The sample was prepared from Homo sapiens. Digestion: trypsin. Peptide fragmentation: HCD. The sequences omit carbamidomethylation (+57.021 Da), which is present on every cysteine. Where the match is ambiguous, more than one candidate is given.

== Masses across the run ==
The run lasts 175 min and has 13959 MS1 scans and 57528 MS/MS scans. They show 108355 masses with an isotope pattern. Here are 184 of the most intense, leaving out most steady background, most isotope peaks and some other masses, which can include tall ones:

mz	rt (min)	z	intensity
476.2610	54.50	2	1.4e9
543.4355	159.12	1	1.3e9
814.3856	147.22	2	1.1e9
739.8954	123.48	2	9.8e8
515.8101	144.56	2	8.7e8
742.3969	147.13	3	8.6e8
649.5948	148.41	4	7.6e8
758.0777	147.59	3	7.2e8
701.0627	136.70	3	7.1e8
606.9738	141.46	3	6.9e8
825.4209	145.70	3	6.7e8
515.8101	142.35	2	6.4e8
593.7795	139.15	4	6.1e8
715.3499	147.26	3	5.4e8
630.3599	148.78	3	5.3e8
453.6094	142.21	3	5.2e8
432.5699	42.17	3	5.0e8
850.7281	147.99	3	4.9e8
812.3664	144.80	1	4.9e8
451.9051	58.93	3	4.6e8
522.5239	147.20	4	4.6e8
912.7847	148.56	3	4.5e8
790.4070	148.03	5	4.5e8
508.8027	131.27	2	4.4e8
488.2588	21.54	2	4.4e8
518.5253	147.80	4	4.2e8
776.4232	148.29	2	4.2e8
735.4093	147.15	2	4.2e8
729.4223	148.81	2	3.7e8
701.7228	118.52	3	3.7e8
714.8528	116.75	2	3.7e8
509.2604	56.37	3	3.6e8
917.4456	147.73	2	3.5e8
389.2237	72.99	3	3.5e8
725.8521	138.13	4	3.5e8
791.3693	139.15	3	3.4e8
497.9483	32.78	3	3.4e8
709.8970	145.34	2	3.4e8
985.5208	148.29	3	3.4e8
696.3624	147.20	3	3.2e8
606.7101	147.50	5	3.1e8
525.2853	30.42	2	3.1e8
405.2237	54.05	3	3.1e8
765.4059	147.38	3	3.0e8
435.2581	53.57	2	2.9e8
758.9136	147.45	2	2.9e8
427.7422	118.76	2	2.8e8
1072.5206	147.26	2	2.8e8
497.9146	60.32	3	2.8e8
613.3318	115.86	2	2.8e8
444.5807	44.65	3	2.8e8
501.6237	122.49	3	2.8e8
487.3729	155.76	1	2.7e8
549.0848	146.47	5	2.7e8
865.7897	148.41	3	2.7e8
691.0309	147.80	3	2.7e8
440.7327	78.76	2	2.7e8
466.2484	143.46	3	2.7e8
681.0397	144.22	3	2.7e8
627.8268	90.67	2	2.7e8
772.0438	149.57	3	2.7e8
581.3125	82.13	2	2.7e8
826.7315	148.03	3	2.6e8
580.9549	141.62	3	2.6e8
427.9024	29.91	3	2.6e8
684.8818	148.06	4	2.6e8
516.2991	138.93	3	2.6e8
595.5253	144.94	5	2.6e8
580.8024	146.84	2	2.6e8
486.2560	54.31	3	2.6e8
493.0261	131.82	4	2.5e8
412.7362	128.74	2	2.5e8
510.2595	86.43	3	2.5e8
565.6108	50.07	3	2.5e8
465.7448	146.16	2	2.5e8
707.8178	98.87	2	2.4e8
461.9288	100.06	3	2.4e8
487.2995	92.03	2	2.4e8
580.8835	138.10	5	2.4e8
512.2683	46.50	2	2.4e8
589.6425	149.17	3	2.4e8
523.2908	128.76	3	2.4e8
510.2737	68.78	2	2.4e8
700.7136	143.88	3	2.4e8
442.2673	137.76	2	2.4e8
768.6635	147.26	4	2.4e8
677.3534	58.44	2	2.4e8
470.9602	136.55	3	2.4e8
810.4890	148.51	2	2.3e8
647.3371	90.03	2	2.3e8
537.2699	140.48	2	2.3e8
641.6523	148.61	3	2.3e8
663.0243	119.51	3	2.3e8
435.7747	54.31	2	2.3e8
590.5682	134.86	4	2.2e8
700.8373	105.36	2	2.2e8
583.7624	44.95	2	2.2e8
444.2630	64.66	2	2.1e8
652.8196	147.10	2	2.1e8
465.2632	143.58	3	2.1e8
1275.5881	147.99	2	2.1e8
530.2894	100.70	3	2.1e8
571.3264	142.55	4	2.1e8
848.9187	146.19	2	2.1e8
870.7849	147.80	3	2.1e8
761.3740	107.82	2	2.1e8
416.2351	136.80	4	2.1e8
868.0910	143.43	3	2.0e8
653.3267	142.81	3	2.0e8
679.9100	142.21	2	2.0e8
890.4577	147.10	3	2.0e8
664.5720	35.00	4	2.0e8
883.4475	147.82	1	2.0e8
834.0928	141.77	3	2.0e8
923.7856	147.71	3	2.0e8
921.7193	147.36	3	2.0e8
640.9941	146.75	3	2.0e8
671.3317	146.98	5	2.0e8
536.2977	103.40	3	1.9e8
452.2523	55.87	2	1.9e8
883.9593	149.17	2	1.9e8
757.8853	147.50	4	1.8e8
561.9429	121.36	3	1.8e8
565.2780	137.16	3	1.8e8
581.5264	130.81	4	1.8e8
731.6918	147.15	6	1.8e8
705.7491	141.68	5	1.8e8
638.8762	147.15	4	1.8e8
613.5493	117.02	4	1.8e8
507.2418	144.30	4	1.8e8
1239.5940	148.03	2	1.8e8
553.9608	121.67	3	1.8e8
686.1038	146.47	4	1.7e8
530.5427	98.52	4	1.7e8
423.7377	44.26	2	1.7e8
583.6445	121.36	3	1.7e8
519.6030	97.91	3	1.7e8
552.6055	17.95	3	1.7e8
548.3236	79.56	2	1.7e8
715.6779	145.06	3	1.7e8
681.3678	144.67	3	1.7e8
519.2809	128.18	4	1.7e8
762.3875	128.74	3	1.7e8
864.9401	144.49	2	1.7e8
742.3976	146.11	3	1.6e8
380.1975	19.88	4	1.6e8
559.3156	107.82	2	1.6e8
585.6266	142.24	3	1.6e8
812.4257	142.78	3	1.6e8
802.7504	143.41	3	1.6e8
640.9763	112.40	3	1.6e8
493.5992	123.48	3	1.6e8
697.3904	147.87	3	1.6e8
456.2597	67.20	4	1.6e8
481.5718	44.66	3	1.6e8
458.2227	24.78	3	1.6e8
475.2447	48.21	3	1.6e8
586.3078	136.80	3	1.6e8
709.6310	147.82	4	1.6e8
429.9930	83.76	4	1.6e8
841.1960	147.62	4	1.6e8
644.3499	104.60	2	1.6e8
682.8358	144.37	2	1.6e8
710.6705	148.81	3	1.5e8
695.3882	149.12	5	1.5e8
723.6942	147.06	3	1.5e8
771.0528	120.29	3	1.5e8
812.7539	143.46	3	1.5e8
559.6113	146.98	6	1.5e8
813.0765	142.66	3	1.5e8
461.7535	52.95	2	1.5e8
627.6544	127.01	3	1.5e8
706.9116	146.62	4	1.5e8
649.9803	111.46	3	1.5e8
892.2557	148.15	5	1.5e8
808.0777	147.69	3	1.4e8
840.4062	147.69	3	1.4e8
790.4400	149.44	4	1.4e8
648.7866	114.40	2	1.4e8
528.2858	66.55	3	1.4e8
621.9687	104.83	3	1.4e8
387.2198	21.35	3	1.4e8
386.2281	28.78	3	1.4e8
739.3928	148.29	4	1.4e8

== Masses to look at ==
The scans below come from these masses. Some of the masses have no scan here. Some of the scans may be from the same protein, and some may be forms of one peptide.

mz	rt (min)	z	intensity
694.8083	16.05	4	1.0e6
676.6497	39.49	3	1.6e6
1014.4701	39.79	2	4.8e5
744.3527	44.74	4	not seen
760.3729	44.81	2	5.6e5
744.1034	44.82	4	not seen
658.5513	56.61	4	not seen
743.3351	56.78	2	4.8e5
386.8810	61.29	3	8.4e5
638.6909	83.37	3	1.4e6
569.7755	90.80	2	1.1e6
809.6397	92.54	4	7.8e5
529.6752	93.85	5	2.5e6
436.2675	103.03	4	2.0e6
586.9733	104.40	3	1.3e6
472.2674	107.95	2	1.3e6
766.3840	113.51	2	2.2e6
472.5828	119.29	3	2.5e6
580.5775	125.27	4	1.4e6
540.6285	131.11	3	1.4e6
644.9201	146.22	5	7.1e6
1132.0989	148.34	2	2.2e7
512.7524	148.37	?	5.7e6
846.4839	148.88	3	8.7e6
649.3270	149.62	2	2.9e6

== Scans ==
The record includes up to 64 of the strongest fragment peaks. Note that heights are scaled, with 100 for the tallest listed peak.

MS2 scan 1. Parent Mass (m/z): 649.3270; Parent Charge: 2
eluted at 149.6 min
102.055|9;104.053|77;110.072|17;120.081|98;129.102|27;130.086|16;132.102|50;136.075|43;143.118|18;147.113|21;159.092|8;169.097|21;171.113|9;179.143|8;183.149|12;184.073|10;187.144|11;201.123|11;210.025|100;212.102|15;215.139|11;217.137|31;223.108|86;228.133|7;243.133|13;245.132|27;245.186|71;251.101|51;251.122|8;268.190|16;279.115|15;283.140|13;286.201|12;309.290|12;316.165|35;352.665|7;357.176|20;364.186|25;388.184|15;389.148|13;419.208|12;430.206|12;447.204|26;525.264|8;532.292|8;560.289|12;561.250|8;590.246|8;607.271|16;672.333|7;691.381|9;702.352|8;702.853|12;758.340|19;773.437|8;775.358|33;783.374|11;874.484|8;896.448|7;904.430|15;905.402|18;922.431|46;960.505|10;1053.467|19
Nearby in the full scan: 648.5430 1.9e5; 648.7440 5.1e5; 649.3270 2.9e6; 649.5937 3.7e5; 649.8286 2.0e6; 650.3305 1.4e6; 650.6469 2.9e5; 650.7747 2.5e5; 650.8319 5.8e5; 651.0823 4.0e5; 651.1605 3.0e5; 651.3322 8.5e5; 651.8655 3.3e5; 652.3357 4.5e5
Top candidate: SYLENPAFMLL - confident
Protein: Lipoamide acyltransferase component of branched-chain alpha-keto acid dehydrogenase complex, mitochondrial (DBT, P11182)
Fragment annotation: immonium E = 102.055, immonium M = 104.053, immonium F = 120.081, y1 = 132.102, immonium Y = 136.075, internal PA = 169.097, internal NP = 212.102, internal LE-CO = 215.139, internal ML-CO = 217.137, a2 = 223.108, internal LE = 243.133, internal ML = 245.132, y2 = 245.186, b2 = 251.101, internal FM-CO = 251.122, internal FM = 279.115, internal NPA = 283.140, internal PAF = 316.165, internal LEN = 357.176, b3 = 364.186, internal NPAF = 430.206, internal PAFM = 447.204, internal PAFML = 560.289, b5-NH3 = 590.246, b5 = 607.271, y6 = 691.381, b7-NH3 = 758.340, b7 = 775.358, b8-H2O = 904.430, b8-NH3 = 905.402, b8 = 922.431, b9 = 1053.467

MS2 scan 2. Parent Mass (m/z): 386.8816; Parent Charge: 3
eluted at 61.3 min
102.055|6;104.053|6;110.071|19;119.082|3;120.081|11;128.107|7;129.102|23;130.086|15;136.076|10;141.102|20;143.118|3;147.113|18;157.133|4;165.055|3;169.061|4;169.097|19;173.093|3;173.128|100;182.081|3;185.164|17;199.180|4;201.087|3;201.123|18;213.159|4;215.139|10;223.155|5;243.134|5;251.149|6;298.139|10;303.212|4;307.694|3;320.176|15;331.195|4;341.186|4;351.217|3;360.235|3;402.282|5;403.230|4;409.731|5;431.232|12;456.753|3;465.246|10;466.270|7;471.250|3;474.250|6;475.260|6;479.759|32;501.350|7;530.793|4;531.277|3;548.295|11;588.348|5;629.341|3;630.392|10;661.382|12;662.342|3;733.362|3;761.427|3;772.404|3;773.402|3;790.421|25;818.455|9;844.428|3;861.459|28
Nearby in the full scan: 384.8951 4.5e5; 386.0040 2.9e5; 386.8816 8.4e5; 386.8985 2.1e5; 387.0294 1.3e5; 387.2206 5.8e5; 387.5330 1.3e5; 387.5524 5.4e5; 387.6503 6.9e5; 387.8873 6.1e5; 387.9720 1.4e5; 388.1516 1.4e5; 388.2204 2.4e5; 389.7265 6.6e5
Top candidate: SLPAEINRMK - confident
Protein: Leucine-rich repeat-containing protein 40 (LRRC40, Q9H9A6)
Fragment annotation: immonium E = 102.055, immonium M = 104.053, y1-H2O = 129.102, y1-NH3 = 130.086, internal PA-CO = 141.102, y1 = 147.113, internal PA = 169.097, internal AE-CO = 173.093, a2 = 173.128, internal AE = 201.087, b2 = 201.123, internal EI-CO = 215.139, internal EI = 243.134, internal PAE = 298.139, y8 3+ = 320.176, y5 2+ = 331.195, y7 2+ = 431.232, y8-NH3 2+ = 471.250, y8 2+ = 479.759, y4 = 548.295, y5 = 661.382, y6-H2O = 772.404, y6-NH3 = 773.402, y6 = 790.421, y7-NH3 = 844.428, y7 = 861.459

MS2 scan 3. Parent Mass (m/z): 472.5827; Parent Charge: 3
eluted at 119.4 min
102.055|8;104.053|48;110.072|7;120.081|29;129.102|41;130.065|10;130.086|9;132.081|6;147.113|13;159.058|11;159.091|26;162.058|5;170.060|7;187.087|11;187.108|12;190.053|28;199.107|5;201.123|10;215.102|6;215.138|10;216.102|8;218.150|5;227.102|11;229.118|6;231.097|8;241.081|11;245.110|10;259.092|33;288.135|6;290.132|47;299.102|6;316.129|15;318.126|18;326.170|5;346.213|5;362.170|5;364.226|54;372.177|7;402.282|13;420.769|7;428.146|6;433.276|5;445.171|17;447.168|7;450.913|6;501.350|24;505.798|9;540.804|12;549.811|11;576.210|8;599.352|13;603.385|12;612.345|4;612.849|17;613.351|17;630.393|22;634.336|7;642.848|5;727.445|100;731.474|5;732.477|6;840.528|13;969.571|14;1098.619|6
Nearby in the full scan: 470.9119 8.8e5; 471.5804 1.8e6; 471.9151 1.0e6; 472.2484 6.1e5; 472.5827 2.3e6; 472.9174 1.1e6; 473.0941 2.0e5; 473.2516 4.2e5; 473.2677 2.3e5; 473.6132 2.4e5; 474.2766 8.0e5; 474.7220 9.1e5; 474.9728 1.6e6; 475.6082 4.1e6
Top candidate: MWEELPEVVRK - confident
Protein: D-beta-hydroxybutyrate dehydrogenase, mitochondrial (BDH1, Q02338)
Fragment annotation: immonium E = 102.055, immonium M = 104.053, y1-H2O = 129.102, y1-NH3 = 130.086, y1 = 147.113, immonium W = 159.091, internal PE-CO = 199.107, internal EV-CO = 201.123, internal PE = 227.102, internal EV = 229.118, internal EE-CO = 231.097, internal EE-H2O = 241.081, internal EE = 259.092, internal WE-CO = 288.135, a2 = 290.132, internal WE = 316.129, b2 = 318.126, internal PEV = 326.170, y6 2+ = 364.226, internal EEL = 372.177, y3 = 402.282, y7 2+ = 420.769, internal WEE = 445.171, b3 = 447.168, y4 = 501.350, y9-H2O 2+ = 540.804, y9 2+ = 549.811, b4 = 576.210, y5 = 630.393, y10-NH3 2+ = 634.336, y10 2+ = 642.848, y6 = 727.445, y7 = 840.528, y8 = 969.571, y9 = 1098.619

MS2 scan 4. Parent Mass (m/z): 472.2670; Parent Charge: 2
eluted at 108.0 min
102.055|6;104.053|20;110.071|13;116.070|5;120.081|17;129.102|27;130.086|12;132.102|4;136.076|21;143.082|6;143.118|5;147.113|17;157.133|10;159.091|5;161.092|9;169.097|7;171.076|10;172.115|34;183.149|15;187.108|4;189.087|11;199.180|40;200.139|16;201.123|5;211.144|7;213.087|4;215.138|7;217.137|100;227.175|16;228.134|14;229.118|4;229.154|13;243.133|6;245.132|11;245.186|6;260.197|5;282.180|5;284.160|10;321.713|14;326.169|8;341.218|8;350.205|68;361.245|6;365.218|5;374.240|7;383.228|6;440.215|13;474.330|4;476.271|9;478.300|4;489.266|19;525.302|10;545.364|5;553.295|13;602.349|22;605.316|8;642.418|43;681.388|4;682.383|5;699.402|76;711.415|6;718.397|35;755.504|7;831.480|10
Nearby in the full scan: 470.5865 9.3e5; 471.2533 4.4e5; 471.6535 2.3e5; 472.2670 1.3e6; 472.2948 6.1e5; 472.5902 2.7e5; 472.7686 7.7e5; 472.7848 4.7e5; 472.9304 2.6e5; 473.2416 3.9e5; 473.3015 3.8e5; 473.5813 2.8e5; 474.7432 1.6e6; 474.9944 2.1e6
Top candidate: MLPLDNLK - confident
Protein: Dynamin-2 (DNM2, P50570) (or a close relative)
Fragment annotation: immonium M = 104.053, y1-H2O = 129.102, y1-NH3 = 130.086, y1 = 147.113, a2 = 217.137, b2 = 245.132, y2 = 260.197, internal PLD = 326.169, y6 2+ = 350.205, y3 = 374.240, internal PLDN = 440.215, y4 = 489.266, internal PLDNL = 553.295, y5 = 602.349, y6-H2O = 681.388, y6 = 699.402

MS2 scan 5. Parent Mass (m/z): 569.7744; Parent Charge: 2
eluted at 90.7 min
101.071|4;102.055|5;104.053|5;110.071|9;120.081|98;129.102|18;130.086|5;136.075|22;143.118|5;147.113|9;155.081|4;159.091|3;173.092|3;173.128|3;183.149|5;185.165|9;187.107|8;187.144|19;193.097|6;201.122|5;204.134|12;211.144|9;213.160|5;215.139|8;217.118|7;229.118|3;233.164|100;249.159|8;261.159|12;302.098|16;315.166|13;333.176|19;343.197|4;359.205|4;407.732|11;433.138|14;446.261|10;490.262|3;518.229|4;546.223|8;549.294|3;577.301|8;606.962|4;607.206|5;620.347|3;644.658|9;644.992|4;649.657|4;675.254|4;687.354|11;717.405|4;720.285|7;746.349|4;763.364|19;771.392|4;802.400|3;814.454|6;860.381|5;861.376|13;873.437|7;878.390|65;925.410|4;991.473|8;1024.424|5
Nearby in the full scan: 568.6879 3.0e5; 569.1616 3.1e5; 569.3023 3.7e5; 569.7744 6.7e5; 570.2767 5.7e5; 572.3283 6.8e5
Top candidate: FIDGEMIEGK - confident
Protein: Histone-lysine N-methyltransferase SETD7 (SETD7, Q8WTS6)
Fragment annotation: immonium E = 102.055, immonium M = 104.053, immonium F = 120.081, y1-H2O = 129.102, y1-NH3 = 130.086, y1 = 147.113, y2-NH3 = 187.107, internal ID-CO = 201.122, y2 = 204.134, internal ID = 229.118, a2 = 233.164, b2 = 261.159, internal DGE = 302.098, y3-H2O = 315.166, y3 = 333.176, internal DGEM = 433.138, y4 = 446.261, y5 = 577.301, y7 = 763.364, y8-H2O = 860.381, y8 = 878.390, y9 = 991.473

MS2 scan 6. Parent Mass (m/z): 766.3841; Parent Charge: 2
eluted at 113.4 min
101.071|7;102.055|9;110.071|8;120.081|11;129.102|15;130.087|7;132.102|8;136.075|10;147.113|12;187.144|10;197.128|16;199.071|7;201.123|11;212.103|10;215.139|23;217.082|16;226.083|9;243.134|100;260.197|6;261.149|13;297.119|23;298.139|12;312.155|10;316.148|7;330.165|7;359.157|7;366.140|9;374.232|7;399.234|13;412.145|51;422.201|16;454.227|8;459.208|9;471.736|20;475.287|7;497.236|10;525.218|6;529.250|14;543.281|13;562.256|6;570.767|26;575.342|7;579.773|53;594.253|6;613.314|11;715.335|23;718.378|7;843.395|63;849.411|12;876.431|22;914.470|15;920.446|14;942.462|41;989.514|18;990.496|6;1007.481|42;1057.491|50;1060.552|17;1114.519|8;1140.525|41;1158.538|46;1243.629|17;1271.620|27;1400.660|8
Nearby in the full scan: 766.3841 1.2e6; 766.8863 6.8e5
Top candidate: RIEGSGDQVDTLEL - confident
Protein: Dynamin-2 (DNM2, P50570) (or a close relative)
Fragment annotation: immonium Q = 101.071, immonium E = 102.055, y1 = 132.102, internal TL-CO = 187.144, internal TL-H2O = 197.128, internal DT-H2O = 199.071, internal TL = 215.139, internal DT = 217.082, y2-H2O = 243.134, internal VDT-H2O = 298.139, internal DTL-H2O = 312.155, internal VDT = 316.148, internal DTL = 330.165, y3 = 374.232, b3 = 399.234, b8 2+ = 422.201, internal DTLE = 459.208, b9 2+ = 471.736, b10 2+ = 529.250, b11-H2O 2+ = 570.767, b11 2+ = 579.773, b7 = 715.335, b8 = 843.395, a9 = 914.470, b9 = 942.462, b10 = 1057.491, b11-H2O = 1140.525, b11 = 1158.538, a12 = 1243.629, b12 = 1271.620, b13 = 1400.660

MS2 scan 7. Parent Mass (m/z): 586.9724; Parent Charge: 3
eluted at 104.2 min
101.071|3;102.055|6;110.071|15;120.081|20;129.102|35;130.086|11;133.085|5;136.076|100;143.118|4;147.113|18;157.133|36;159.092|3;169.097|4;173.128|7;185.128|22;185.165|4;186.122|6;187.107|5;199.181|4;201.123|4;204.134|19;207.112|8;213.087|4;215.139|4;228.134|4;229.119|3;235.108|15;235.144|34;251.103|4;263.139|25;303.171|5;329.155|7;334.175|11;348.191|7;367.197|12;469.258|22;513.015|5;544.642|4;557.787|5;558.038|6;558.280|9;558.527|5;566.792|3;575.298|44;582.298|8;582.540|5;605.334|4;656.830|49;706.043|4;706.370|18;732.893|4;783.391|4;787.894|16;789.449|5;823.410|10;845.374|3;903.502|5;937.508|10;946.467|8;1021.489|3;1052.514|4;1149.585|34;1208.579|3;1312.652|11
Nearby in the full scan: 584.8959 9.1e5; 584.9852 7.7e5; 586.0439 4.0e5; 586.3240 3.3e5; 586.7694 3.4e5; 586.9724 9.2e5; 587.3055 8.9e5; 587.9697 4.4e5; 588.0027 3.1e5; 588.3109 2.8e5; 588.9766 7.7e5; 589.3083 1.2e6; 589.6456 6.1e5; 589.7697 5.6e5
Top candidate: IAYVYPDERTALYGK - confident
Protein: Histone-lysine N-methyltransferase SETD7 (SETD7, Q8WTS6)
Fragment annotation: immonium E = 102.055, y1-H2O = 129.102, y1-NH3 = 130.086, immonium Y = 136.076, y1 = 147.113, a2 = 157.133, b2 = 185.128, y2-H2O = 186.122, y2-NH3 = 187.107, y2 = 204.134, internal AY-CO = 207.112, internal PD = 213.087, internal AY = 235.108, internal YV-CO = 235.144, internal YV = 263.139, internal AYV = 334.175, b3 = 348.191, y3 = 367.197, y8 2+ = 469.258, y10 2+ = 575.298, y11 2+ = 656.830, y12 2+ = 706.370, y13 2+ = 787.894, y14 2+ = 823.410, y8 = 937.508, y10 = 1149.585, y11 = 1312.652

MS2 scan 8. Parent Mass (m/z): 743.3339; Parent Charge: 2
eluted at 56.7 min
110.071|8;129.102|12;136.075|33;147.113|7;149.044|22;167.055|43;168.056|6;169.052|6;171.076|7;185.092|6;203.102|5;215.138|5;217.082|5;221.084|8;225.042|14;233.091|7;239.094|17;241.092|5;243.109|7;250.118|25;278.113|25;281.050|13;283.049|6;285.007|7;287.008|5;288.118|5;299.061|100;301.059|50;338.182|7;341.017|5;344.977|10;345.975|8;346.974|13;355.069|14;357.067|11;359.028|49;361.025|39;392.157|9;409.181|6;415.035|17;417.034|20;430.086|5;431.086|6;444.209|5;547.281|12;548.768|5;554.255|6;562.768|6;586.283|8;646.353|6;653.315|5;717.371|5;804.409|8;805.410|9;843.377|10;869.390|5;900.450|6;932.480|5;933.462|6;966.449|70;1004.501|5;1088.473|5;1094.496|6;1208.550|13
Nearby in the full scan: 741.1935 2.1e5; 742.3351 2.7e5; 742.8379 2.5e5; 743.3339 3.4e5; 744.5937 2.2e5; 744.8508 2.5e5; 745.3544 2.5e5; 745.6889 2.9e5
Top candidate: NYNQPSEVTDRY - confident
Protein: CaM kinase-like vesicle-associated protein (CAMKV, Q8NCB2)
Fragment annotation: immonium Y = 136.075, a2 = 250.118, b2 = 278.113, y2 = 338.182, b3 = 392.157, y4 = 554.255, y5 = 653.315, y7 = 869.390, y8 = 966.449, y9 = 1094.496, y10 = 1208.550

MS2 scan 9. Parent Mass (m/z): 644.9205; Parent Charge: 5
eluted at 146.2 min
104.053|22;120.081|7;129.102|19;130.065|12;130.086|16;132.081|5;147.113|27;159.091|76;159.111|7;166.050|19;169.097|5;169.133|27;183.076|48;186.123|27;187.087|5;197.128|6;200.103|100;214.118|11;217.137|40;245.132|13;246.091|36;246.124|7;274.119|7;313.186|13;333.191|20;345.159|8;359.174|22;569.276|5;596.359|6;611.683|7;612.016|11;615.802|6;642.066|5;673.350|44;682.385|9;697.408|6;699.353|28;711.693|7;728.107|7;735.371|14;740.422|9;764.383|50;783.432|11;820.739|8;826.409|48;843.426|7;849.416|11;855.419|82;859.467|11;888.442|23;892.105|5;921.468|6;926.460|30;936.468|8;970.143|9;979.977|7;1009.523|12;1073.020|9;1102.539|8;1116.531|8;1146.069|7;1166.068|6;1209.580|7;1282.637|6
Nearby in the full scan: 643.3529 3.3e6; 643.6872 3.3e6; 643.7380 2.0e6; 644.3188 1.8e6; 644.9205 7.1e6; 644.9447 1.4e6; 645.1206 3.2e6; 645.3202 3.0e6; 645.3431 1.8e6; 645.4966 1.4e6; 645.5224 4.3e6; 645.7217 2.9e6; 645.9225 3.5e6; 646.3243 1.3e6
Top candidate: AQIMNVSWSADHRVIDGATMSRFSNLWK - fairly confident
Protein: Lipoamide acyltransferase component of branched-chain alpha-keto acid dehydrogenase complex, mitochondrial (DBT, P11182)
Fragment annotation: immonium M = 104.053, immonium F = 120.081, y1-H2O = 129.102, y1-NH3 = 130.086, y1 = 147.113, immonium W = 159.091, b2-NH3 = 183.076, internal NV-CO = 186.123, b2 = 200.103, internal NV = 214.118, internal IM-CO = 217.137, internal IM = 245.132, internal MN = 246.091, internal SW-CO = 246.124, internal SW = 274.119, b3 = 313.186, y2 = 333.191, internal MNV = 345.159, internal IMN = 359.174, y17 3+ = 673.350, y12 2+ = 699.353, y18 3+ = 711.693, y19 3+ = 735.371, y20 3+ = 764.383, y21 3+ = 826.409, y22 3+ = 855.419, y23 3+ = 888.442, y24 3+ = 926.460, y25 3+ = 970.143, y17 2+ = 1009.523, y20 2+ = 1146.069, y22 2+ = 1282.637

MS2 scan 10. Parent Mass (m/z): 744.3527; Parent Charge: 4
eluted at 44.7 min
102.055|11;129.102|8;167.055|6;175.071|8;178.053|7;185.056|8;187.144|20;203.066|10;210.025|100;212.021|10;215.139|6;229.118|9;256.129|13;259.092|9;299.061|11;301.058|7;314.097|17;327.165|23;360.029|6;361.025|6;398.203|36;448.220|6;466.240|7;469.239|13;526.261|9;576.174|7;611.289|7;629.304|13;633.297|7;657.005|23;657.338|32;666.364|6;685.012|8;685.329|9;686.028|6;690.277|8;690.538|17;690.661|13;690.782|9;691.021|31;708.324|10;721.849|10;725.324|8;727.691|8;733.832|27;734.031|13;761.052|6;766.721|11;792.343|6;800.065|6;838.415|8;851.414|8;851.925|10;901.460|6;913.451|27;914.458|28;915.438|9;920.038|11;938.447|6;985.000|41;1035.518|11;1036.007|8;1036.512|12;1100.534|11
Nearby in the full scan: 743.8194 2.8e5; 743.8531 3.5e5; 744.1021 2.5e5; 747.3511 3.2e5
Top candidate: DSEEDVVETPAVSHDEHTHQEIKGRK via the M+2 peak - tentative
Protein: Lipoamide acyltransferase component of branched-chain alpha-keto acid dehydrogenase complex, mitochondrial (DBT, P11182), if the peptide is right
Fragment annotation: immonium E = 102.055, y1-H2O = 129.102, a2 = 175.071, b2-H2O = 185.056, b2 = 203.066, b3-H2O = 314.097, b5 = 576.174, y17 3+ = 657.005, y17 3+ isotope = 657.338, y20 3+ = 766.721, y14 2+ = 851.414, y17 2+ = 985.000, y18 2+ = 1035.518

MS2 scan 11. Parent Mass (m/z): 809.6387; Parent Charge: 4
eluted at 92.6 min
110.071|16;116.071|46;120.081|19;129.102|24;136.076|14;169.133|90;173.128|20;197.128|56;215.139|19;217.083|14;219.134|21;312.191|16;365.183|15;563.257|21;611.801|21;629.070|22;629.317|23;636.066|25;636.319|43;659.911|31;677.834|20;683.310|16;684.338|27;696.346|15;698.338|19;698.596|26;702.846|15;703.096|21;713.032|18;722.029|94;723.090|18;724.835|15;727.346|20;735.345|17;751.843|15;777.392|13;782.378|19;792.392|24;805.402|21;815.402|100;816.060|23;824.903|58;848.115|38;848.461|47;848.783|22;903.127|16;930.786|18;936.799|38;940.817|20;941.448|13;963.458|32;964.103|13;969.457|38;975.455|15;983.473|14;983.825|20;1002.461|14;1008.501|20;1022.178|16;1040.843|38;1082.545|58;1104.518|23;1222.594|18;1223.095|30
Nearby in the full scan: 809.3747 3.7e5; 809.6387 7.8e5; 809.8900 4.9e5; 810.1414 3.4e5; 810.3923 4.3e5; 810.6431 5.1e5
Top candidate: no reliable match

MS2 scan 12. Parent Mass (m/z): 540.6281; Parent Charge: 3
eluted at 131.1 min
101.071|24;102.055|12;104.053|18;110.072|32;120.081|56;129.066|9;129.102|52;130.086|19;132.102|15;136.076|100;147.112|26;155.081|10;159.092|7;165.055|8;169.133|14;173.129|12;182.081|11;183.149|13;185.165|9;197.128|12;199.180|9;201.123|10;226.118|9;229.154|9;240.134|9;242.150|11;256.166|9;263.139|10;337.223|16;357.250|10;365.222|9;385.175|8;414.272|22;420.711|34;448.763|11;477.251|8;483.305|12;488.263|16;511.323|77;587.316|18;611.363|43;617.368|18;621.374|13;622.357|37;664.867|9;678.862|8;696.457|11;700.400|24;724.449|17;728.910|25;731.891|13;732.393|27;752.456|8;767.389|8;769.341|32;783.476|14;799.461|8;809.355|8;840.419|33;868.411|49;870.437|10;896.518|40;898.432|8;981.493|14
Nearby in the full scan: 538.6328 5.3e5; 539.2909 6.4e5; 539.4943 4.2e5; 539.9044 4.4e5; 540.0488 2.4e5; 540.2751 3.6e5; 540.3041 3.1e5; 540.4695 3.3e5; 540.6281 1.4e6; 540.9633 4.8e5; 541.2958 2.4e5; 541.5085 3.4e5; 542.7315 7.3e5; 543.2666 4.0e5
Top candidate: YGMRFNVIQPGPIK - confident
Protein: 2,4-dienoyl-CoA reductase [(3E)-enoyl-CoA-producing], mitochondrial (DECR1, Q16698)
Fragment annotation: immonium Q = 101.071, immonium M = 104.053, immonium F = 120.081, y1-H2O = 129.102, y1-NH3 = 130.086, immonium Y = 136.076, y1 = 147.112, internal PG = 155.081, internal QP = 226.118, internal IQ = 242.150, y5 2+ = 256.166, y3 = 357.250, b6 2+ = 385.175, y4 = 414.272, y5 = 511.323, y6-NH3 = 622.357, y12 2+ = 700.400, y13 2+ = 728.910, y7 = 752.456, b6 = 769.341, a7 = 840.419, b7 = 868.411, b8 = 981.493

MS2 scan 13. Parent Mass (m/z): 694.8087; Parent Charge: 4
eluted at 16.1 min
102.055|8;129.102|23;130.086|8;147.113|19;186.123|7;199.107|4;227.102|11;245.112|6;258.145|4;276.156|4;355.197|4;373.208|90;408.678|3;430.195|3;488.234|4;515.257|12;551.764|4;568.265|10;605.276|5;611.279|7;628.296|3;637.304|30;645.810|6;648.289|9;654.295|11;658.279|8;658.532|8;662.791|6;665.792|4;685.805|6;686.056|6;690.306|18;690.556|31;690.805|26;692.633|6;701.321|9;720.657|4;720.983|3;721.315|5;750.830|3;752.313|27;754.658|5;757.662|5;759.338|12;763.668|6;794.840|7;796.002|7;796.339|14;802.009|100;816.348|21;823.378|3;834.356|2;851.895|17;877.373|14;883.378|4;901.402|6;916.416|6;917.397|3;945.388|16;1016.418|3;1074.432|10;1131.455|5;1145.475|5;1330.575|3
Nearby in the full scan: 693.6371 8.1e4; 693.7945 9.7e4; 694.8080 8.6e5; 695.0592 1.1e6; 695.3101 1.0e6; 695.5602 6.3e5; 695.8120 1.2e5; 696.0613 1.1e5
Top candidate: SSEVQDPDSEGQNRMPTDQCSPALK - tentative
Protein: Myelin regulatory factor-like protein (MYRFL, Q96LU7), if the peptide is right
Fragment annotation: immonium E = 102.055, y1-H2O = 129.102, y1-NH3 = 130.086, y1 = 147.113, y15 3+ = 568.265, y16 3+ = 611.279, prec-H2O 4+ = 690.306, prec-NH3 4+ = 690.556, prec-NH3 4+ isotope = 690.805, y13-NH3 2+ = 750.830, y14 2+ = 823.378, y15 2+ = 851.895, y8-NH3 = 901.402, y16 2+ = 916.416, b9 = 945.388, b10 = 1074.432, b11 = 1131.455

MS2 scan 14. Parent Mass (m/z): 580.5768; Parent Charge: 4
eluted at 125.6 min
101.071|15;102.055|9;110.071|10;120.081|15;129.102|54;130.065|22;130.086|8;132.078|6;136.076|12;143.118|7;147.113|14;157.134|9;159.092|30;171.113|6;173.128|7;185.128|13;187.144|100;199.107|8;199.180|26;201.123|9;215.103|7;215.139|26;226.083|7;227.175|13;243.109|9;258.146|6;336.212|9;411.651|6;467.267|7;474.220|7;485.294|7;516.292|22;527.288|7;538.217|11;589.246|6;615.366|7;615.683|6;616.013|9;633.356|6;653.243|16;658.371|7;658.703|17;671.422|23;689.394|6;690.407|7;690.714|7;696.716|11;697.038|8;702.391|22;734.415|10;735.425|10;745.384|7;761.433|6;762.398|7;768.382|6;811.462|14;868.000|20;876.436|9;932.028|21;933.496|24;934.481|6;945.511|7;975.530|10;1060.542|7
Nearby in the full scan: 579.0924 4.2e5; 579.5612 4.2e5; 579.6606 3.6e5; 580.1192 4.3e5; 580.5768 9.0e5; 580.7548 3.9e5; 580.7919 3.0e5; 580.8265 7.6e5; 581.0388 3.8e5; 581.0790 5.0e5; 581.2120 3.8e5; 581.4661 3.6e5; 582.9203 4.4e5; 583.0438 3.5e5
Top candidate: TLNQQLTNHIRESLPALRSK - fairly confident
Protein: Dynamin-2 (DNM2, P50570)
Fragment annotation: immonium Q = 101.071, immonium E = 102.055, immonium H = 110.071, y1-H2O = 129.102, y1-NH3 = 130.086, y1 = 147.113, a2 = 187.144, b2 = 215.139, y6 2+ = 336.212, y6 = 671.422, y18 3+ = 702.391, y14 2+ = 811.462, y15 2+ = 868.000, y16 2+ = 932.028

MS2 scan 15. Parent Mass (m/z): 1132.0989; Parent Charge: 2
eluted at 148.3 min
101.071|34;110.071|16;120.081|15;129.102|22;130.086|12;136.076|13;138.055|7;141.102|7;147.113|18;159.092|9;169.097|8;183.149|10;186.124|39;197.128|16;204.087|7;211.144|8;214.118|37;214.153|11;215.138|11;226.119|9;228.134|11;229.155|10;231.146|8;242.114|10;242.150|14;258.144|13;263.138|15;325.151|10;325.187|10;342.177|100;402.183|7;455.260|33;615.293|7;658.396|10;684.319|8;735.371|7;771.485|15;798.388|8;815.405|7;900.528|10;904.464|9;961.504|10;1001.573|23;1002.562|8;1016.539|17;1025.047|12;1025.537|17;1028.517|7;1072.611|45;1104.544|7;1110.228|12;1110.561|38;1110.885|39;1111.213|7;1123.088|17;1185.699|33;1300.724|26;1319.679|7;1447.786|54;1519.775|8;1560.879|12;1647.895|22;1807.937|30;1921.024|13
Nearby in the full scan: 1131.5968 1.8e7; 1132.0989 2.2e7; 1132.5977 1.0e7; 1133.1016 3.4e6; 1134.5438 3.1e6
Top candidate: NVQICSIFDIATELNRLQK via the M+1 peak - confident
Protein: Lipoamide acyltransferase component of branched-chain alpha-keto acid dehydrogenase complex, mitochondrial (DBT, P11182)
Fragment annotation: immonium Q = 101.071, immonium F = 120.081, y1-H2O = 129.102, y1-NH3 = 130.086, y1 = 147.113, a2 = 186.124, b2 = 214.118, internal QI-CO = 214.153, internal VQ = 228.134, internal QI = 242.150, y2-NH3 = 258.144, b3-NH3 = 325.151, b3 = 342.177, internal QIC = 402.183, b4 = 455.260, b5 = 615.293, y5 = 658.396, b6-H2O = 684.319, y6 = 771.485, b7-NH3 = 798.388, b7 = 815.405, y7 = 900.528, y15 2+ = 904.464, y8 = 1001.573, y17-NH3 2+ = 1016.539, y17 2+ = 1025.047, y9 = 1072.611, prec-NH3 2+ = 1123.088, y10 = 1185.699, y11 = 1300.724, y12 = 1447.786, y13 = 1560.879, y14 = 1647.895, y15 = 1807.937, y16 = 1921.024

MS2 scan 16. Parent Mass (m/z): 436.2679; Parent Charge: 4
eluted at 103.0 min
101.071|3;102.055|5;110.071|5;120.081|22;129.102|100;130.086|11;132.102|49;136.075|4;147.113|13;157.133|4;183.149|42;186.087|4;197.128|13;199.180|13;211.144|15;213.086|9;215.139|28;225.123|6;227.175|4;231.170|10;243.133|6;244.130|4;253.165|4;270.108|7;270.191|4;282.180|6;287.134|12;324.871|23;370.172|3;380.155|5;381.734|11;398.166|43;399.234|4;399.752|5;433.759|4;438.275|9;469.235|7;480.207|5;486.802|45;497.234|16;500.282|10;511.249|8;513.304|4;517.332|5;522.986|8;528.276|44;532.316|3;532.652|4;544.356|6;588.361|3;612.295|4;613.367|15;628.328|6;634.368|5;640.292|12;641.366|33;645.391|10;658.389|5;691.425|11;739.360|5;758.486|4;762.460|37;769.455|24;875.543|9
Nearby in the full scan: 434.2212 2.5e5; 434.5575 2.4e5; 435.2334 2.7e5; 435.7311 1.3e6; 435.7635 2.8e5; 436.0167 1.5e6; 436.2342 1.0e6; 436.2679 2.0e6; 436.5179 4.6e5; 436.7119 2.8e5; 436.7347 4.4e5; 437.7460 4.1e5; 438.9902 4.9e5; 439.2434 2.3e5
Top candidate: LREELKPIAFARGIK via the M+1 peak - confident
Protein: Lipoamide acyltransferase component of branched-chain alpha-keto acid dehydrogenase complex, mitochondrial (DBT, P11182)
Fragment annotation: immonium E = 102.055, immonium F = 120.081, y1-H2O = 129.102, y1-NH3 = 130.086, y1 = 147.113, b2-NH3 = 253.165, b2 = 270.191, internal PIA = 282.180, y9 3+ = 324.871, y7 2+ = 381.734, b3 = 399.234, b7 2+ = 433.759, y8 2+ = 438.275, y9 2+ = 486.802, a4 = 500.282, b4-NH3 = 511.249, b4 = 528.276, b14 3+ = 532.316, b14 3+ isotope = 532.652, y5 = 544.356, a5 = 613.367, b5 = 641.366, y6 = 691.425, y7 = 762.460, b6 = 769.455, y8 = 875.543

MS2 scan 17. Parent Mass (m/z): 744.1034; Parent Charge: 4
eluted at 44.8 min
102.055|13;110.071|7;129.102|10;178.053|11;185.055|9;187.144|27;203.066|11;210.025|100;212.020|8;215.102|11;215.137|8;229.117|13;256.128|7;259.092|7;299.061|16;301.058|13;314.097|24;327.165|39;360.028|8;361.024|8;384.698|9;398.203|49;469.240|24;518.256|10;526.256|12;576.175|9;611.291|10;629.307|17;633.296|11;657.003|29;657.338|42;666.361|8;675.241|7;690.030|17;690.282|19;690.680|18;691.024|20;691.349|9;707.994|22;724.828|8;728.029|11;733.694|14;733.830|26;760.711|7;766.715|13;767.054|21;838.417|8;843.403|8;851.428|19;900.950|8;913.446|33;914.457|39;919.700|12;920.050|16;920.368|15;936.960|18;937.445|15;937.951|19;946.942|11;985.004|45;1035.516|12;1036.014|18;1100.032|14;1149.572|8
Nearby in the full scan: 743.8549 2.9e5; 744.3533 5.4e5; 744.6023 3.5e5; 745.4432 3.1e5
Top candidate: DSEEDVVETPAVSHDEHTHQEIKGRK via the M+1 peak - fairly confident
Protein: Lipoamide acyltransferase component of branched-chain alpha-keto acid dehydrogenase complex, mitochondrial (DBT, P11182)
Fragment annotation: immonium E = 102.055, immonium H = 110.071, y1-H2O = 129.102, b2-H2O = 185.055, b2 = 203.066, b3-H2O = 314.097, b5 = 576.175, y17 3+ = 657.003, y17 3+ isotope = 657.338, b6 = 675.241, y18 3+ = 690.680, y19 3+ = 733.694, y20 3+ = 766.715, y20 3+ isotope = 767.054, y14 2+ = 851.428, y15 2+ = 900.950, y17 2+ = 985.004, y18 2+ = 1035.516, y18 2+ isotope = 1036.014, y19 2+ = 1100.032, y20 2+ = 1149.572

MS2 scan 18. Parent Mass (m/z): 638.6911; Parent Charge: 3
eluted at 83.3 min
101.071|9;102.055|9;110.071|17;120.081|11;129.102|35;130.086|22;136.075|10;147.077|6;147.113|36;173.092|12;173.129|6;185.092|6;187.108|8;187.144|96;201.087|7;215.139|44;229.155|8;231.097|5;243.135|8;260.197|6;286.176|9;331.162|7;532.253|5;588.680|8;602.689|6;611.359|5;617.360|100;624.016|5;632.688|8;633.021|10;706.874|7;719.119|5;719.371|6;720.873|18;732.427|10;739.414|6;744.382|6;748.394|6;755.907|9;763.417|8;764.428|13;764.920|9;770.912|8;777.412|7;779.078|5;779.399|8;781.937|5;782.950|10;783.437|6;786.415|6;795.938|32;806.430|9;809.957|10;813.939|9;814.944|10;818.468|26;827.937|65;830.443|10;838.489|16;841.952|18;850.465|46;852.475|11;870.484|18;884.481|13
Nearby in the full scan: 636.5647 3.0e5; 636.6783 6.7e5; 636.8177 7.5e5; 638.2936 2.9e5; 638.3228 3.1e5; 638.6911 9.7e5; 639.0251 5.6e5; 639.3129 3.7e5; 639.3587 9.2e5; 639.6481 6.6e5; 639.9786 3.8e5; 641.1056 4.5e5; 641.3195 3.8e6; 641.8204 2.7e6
Top candidate: TLATPAVRRLAM(+15.99)ENNIK - fairly confident
Protein: Lipoamide acyltransferase component of branched-chain alpha-keto acid dehydrogenase complex, mitochondrial (DBT, P11182)
Fragment annotation: immonium E = 102.055, y1-H2O = 129.102, y1-NH3 = 130.086, y1 = 147.113, internal AT = 173.092, a2 = 187.144, b2 = 215.139, y2 = 260.197, b3 = 286.176, prec-CH4SO 3+ = 617.360, prec-H2O 3+ = 632.688, prec-H2O 3+ isotope = 633.021, y13-CH4SO 2+ = 732.427, y13-NH3 2+ = 755.907, y13 2+ = 764.428, b14 2+ = 770.912, y14-CH4SO 2+ = 782.950, y14-NH3 2+ = 806.430, y14 2+ = 814.944, y15-CH4SO 2+ = 818.468, b15 2+ = 827.937, y15-NH3 2+ = 841.952, y15 2+ = 850.465, b16 2+ = 884.481

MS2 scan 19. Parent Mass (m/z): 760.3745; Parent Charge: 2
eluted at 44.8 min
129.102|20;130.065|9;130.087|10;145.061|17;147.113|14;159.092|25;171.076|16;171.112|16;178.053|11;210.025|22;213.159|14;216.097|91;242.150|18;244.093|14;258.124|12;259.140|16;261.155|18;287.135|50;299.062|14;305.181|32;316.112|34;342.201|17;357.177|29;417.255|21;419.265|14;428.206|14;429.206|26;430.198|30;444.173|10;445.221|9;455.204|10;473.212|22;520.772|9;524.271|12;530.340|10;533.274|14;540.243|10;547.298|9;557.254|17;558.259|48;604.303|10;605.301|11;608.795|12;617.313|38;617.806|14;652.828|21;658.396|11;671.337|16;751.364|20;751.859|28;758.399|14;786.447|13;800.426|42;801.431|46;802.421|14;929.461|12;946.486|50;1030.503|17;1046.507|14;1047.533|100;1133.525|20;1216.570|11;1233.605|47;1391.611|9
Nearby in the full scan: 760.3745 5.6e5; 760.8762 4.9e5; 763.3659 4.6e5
Top candidate: SGAAWTCQQLRNK - confident
Protein: Large ribosomal subunit protein uL29m (MRPL47, Q9HD33)
Fragment annotation: y1-H2O = 129.102, y1-NH3 = 130.087, b2 = 145.061, y1 = 147.113, immonium W = 159.092, b3 = 216.097, internal QL = 242.150, internal AW = 258.124, a4 = 259.140, y2 = 261.155, b4 = 287.135, y3 = 417.255, a5 = 445.221, b5-H2O = 455.204, b5 = 473.212, y8 2+ = 524.271, y4 = 530.340, y9-NH3 2+ = 608.795, y9 2+ = 617.313, y10 2+ = 652.828, y5 = 658.396, prec-H2O 2+ = 751.364, prec-NH3 2+ = 751.859, y7-NH3 = 929.461, y7 = 946.486, y8-NH3 = 1030.503, y8 = 1047.533, y9 = 1233.605

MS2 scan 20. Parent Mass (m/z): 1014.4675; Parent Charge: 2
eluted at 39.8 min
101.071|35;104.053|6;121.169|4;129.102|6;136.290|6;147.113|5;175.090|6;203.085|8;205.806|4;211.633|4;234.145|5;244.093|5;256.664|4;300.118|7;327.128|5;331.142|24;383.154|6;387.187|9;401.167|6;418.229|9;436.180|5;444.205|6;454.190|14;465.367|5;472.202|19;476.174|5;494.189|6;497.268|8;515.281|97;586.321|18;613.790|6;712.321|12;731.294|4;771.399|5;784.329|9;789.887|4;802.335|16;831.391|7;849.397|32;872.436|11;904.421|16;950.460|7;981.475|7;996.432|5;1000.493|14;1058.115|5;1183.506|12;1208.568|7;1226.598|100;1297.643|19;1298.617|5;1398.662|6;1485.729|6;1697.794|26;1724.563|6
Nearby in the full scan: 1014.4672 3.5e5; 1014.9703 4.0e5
Top candidate: MAQPDSTAPEGATGQAPPSSK - confident
Protein: CaM kinase-like vesicle-associated protein (CAMKV, Q8NCB2)
Fragment annotation: immonium Q = 101.071, immonium M = 104.053, y1-H2O = 129.102, y1 = 147.113, a2 = 175.090, b2 = 203.085, y2 = 234.145, internal PDS = 300.118, b3 = 331.142, internal PDST = 401.167, y4 = 418.229, internal PDSTA = 472.202, y5-H2O = 497.268, y5 = 515.281, y6 = 586.321, b7 = 731.294, y8 = 771.399, b8-H2O = 784.329, b8 = 802.335, y18 2+ = 849.397, y9 = 872.436, y19-H2O 2+ = 904.421, y11 = 1000.493, y13-H2O = 1208.568, y13 = 1226.598, y14 = 1297.643, y15 = 1398.662, y16 = 1485.729, y18 = 1697.794

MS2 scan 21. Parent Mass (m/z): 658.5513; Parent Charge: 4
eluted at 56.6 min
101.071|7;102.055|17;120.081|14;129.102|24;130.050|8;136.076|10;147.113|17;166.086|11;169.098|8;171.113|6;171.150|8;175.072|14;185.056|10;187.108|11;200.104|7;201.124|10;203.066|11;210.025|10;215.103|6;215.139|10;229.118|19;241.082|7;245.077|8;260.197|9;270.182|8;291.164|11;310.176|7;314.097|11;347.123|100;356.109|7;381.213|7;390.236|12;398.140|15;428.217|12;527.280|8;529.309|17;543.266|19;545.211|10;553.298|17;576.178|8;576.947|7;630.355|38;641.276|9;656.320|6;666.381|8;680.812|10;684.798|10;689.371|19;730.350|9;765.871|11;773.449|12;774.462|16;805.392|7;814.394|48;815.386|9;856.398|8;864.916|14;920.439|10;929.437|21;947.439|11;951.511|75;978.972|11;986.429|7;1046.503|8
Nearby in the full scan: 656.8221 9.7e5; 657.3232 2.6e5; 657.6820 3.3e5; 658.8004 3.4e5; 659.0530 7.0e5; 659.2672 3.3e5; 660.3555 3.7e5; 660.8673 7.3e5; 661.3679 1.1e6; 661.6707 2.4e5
Top candidate: DSEEDVVETPAVSHDEHTHQEIK - confident
Protein: Lipoamide acyltransferase component of branched-chain alpha-keto acid dehydrogenase complex, mitochondrial (DBT, P11182)
Fragment annotation: immonium Q = 101.071, immonium E = 102.055, y1-H2O = 129.102, y1 = 147.113, a2 = 175.072, b2-H2O = 185.056, b2 = 203.066, y2 = 260.197, b3-H2O = 314.097, y14 3+ = 543.266, b5 = 576.178, y15 3+ = 576.947, y11 2+ = 680.812, y12 2+ = 730.350, y13 2+ = 765.871, y14-H2O 2+ = 805.392, y14 2+ = 814.394, y15-NH3 2+ = 856.398, y15 2+ = 864.916, y16-H2O 2+ = 920.439, y16 2+ = 929.437, y17 2+ = 978.972

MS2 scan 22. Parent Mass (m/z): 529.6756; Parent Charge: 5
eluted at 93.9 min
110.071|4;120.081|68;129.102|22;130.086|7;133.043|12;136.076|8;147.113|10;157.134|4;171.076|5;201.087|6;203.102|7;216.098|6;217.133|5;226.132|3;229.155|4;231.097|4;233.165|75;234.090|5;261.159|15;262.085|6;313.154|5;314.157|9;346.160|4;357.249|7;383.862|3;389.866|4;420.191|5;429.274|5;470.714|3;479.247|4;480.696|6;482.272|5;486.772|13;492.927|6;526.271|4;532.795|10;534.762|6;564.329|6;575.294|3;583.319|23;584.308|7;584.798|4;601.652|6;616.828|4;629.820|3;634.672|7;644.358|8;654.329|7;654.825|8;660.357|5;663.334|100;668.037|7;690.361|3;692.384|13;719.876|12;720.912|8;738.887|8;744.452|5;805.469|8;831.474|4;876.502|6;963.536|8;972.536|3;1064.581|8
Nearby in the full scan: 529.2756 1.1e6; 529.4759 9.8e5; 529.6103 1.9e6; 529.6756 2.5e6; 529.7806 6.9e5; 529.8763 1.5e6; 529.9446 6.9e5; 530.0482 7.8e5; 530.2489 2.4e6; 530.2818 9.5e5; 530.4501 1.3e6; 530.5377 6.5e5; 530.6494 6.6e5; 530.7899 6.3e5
Top candidate: unidentified

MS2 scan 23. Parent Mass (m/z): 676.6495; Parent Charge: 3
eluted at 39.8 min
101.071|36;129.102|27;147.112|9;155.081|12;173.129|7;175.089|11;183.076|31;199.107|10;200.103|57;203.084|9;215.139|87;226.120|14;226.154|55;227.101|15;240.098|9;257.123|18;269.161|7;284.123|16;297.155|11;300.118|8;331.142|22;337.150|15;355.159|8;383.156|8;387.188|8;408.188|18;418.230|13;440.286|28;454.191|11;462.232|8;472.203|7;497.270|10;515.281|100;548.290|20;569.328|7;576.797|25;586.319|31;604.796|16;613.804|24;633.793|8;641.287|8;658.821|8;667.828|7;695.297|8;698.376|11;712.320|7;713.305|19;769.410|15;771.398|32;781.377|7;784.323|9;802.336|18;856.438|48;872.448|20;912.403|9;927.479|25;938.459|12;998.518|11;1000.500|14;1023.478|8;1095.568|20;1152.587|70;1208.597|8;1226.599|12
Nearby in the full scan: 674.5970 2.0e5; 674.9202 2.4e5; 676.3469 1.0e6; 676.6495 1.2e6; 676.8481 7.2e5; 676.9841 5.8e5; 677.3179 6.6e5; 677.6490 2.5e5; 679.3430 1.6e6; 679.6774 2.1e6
The same neutral mass as scan 20, at another charge and at about the same time. The peaks in common include that scan's y1, y4, y5, y6, y8, y9, y11 and y13.
Top candidate: MAQPDSTAPEGATGQAPPSSK - confident
Protein: CaM kinase-like vesicle-associated protein (CAMKV, Q8NCB2)
Fragment annotation: immonium Q = 101.071, y1-H2O = 129.102, y1 = 147.112, a2 = 175.089, b2 = 203.084, internal GQA = 257.123, internal PEG = 284.123, internal AQP = 297.155, internal PDS = 300.118, b3 = 331.142, internal APEG = 355.159, y4 = 418.230, internal PDSTA = 472.203, y5-H2O = 497.270, y5 = 515.281, y6 = 586.319, y13-H2O 2+ = 604.796, y13 2+ = 613.804, y8 = 771.398, b8-H2O = 784.323, b8 = 802.336, y9 = 872.448, y11 = 1000.500, y13-H2O = 1208.597, y13 = 1226.599

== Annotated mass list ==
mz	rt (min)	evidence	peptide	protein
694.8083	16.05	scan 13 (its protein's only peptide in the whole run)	SSEVQDPDSEGQNRMPTDQCSPALK (uncertain)	MYRFL, if the peptide is right (rests on one peptide)
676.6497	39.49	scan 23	MAQPDSTAPEGATGQAPPSSK	CAMKV
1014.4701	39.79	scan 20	MAQPDSTAPEGATGQAPPSSK	CAMKV
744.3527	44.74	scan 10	DSEEDVVETPAVSHDEHTHQEIKGRK via the M+2 peak (uncertain)	DBT, if the peptide is right
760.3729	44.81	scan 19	SGAAWTCQQLRNK	MRPL47
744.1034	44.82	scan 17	DSEEDVVETPAVSHDEHTHQEIKGRK via the M+1 peak	DBT
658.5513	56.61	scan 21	DSEEDVVETPAVSHDEHTHQEIK	DBT
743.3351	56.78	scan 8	NYNQPSEVTDRY	CAMKV
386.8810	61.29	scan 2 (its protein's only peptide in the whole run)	SLPAEINRMK	LRRC40 (rests on one peptide)
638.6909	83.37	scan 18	TLATPAVRRLAM(+15.99)ENNIK	DBT
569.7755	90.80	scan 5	FIDGEMIEGK	SETD7
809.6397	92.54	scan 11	unlabelled	-
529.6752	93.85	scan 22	unlabelled	-
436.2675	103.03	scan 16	LREELKPIAFARGIK via the M+1 peak	DBT
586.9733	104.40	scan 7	IAYVYPDERTALYGK	SETD7
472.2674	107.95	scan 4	MLPLDNLK	DNM2 (or a close relative)
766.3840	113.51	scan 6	RIEGSGDQVDTLEL	DNM2 (or a close relative)
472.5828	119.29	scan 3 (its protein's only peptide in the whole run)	MWEELPEVVRK	BDH1 (rests on one peptide)
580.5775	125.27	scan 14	TLNQQLTNHIRESLPALRSK	DNM2
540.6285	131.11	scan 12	YGMRFNVIQPGPIK	DECR1
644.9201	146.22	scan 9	AQIMNVSWSADHRVIDGATMSRFSNLWK	DBT
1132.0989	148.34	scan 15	NVQICSIFDIATELNRLQK via the M+1 peak	DBT
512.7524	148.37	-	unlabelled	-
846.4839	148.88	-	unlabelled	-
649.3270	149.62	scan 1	SYLENPAFMLL	DBT

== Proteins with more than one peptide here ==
- Scans 1, 9, 15, 16, 17, 18 and 21: 7 peptides of Lipoamide acyltransferase component of branched-chain alpha-keto acid dehydrogenase complex, mitochondrial (DBT, P11182). These scans cover residues 145-187, 290-304, 361-379 and 441-479 of its 482 residues. Scan 10 may belong here too.
- Scans 4, 6 and 14: 3 peptides of Dynamin-2 (DNM2, P50570). These scans cover residues 280-299, 343-356 and 564-571 of its 870 residues. 2 of the peptides could also come from a close relative.
- Scans 5 and 7: 2 peptides of Histone-lysine N-methyltransferase SETD7 (SETD7, Q8WTS6). These scans cover residues 144-168 of its 366 residues.
- Scans 8, 20 and 23: 2 peptides of CaM kinase-like vesicle-associated protein (CAMKV, Q8NCB2). These scans cover residues 13-24 and 464-484 of its 501 residues.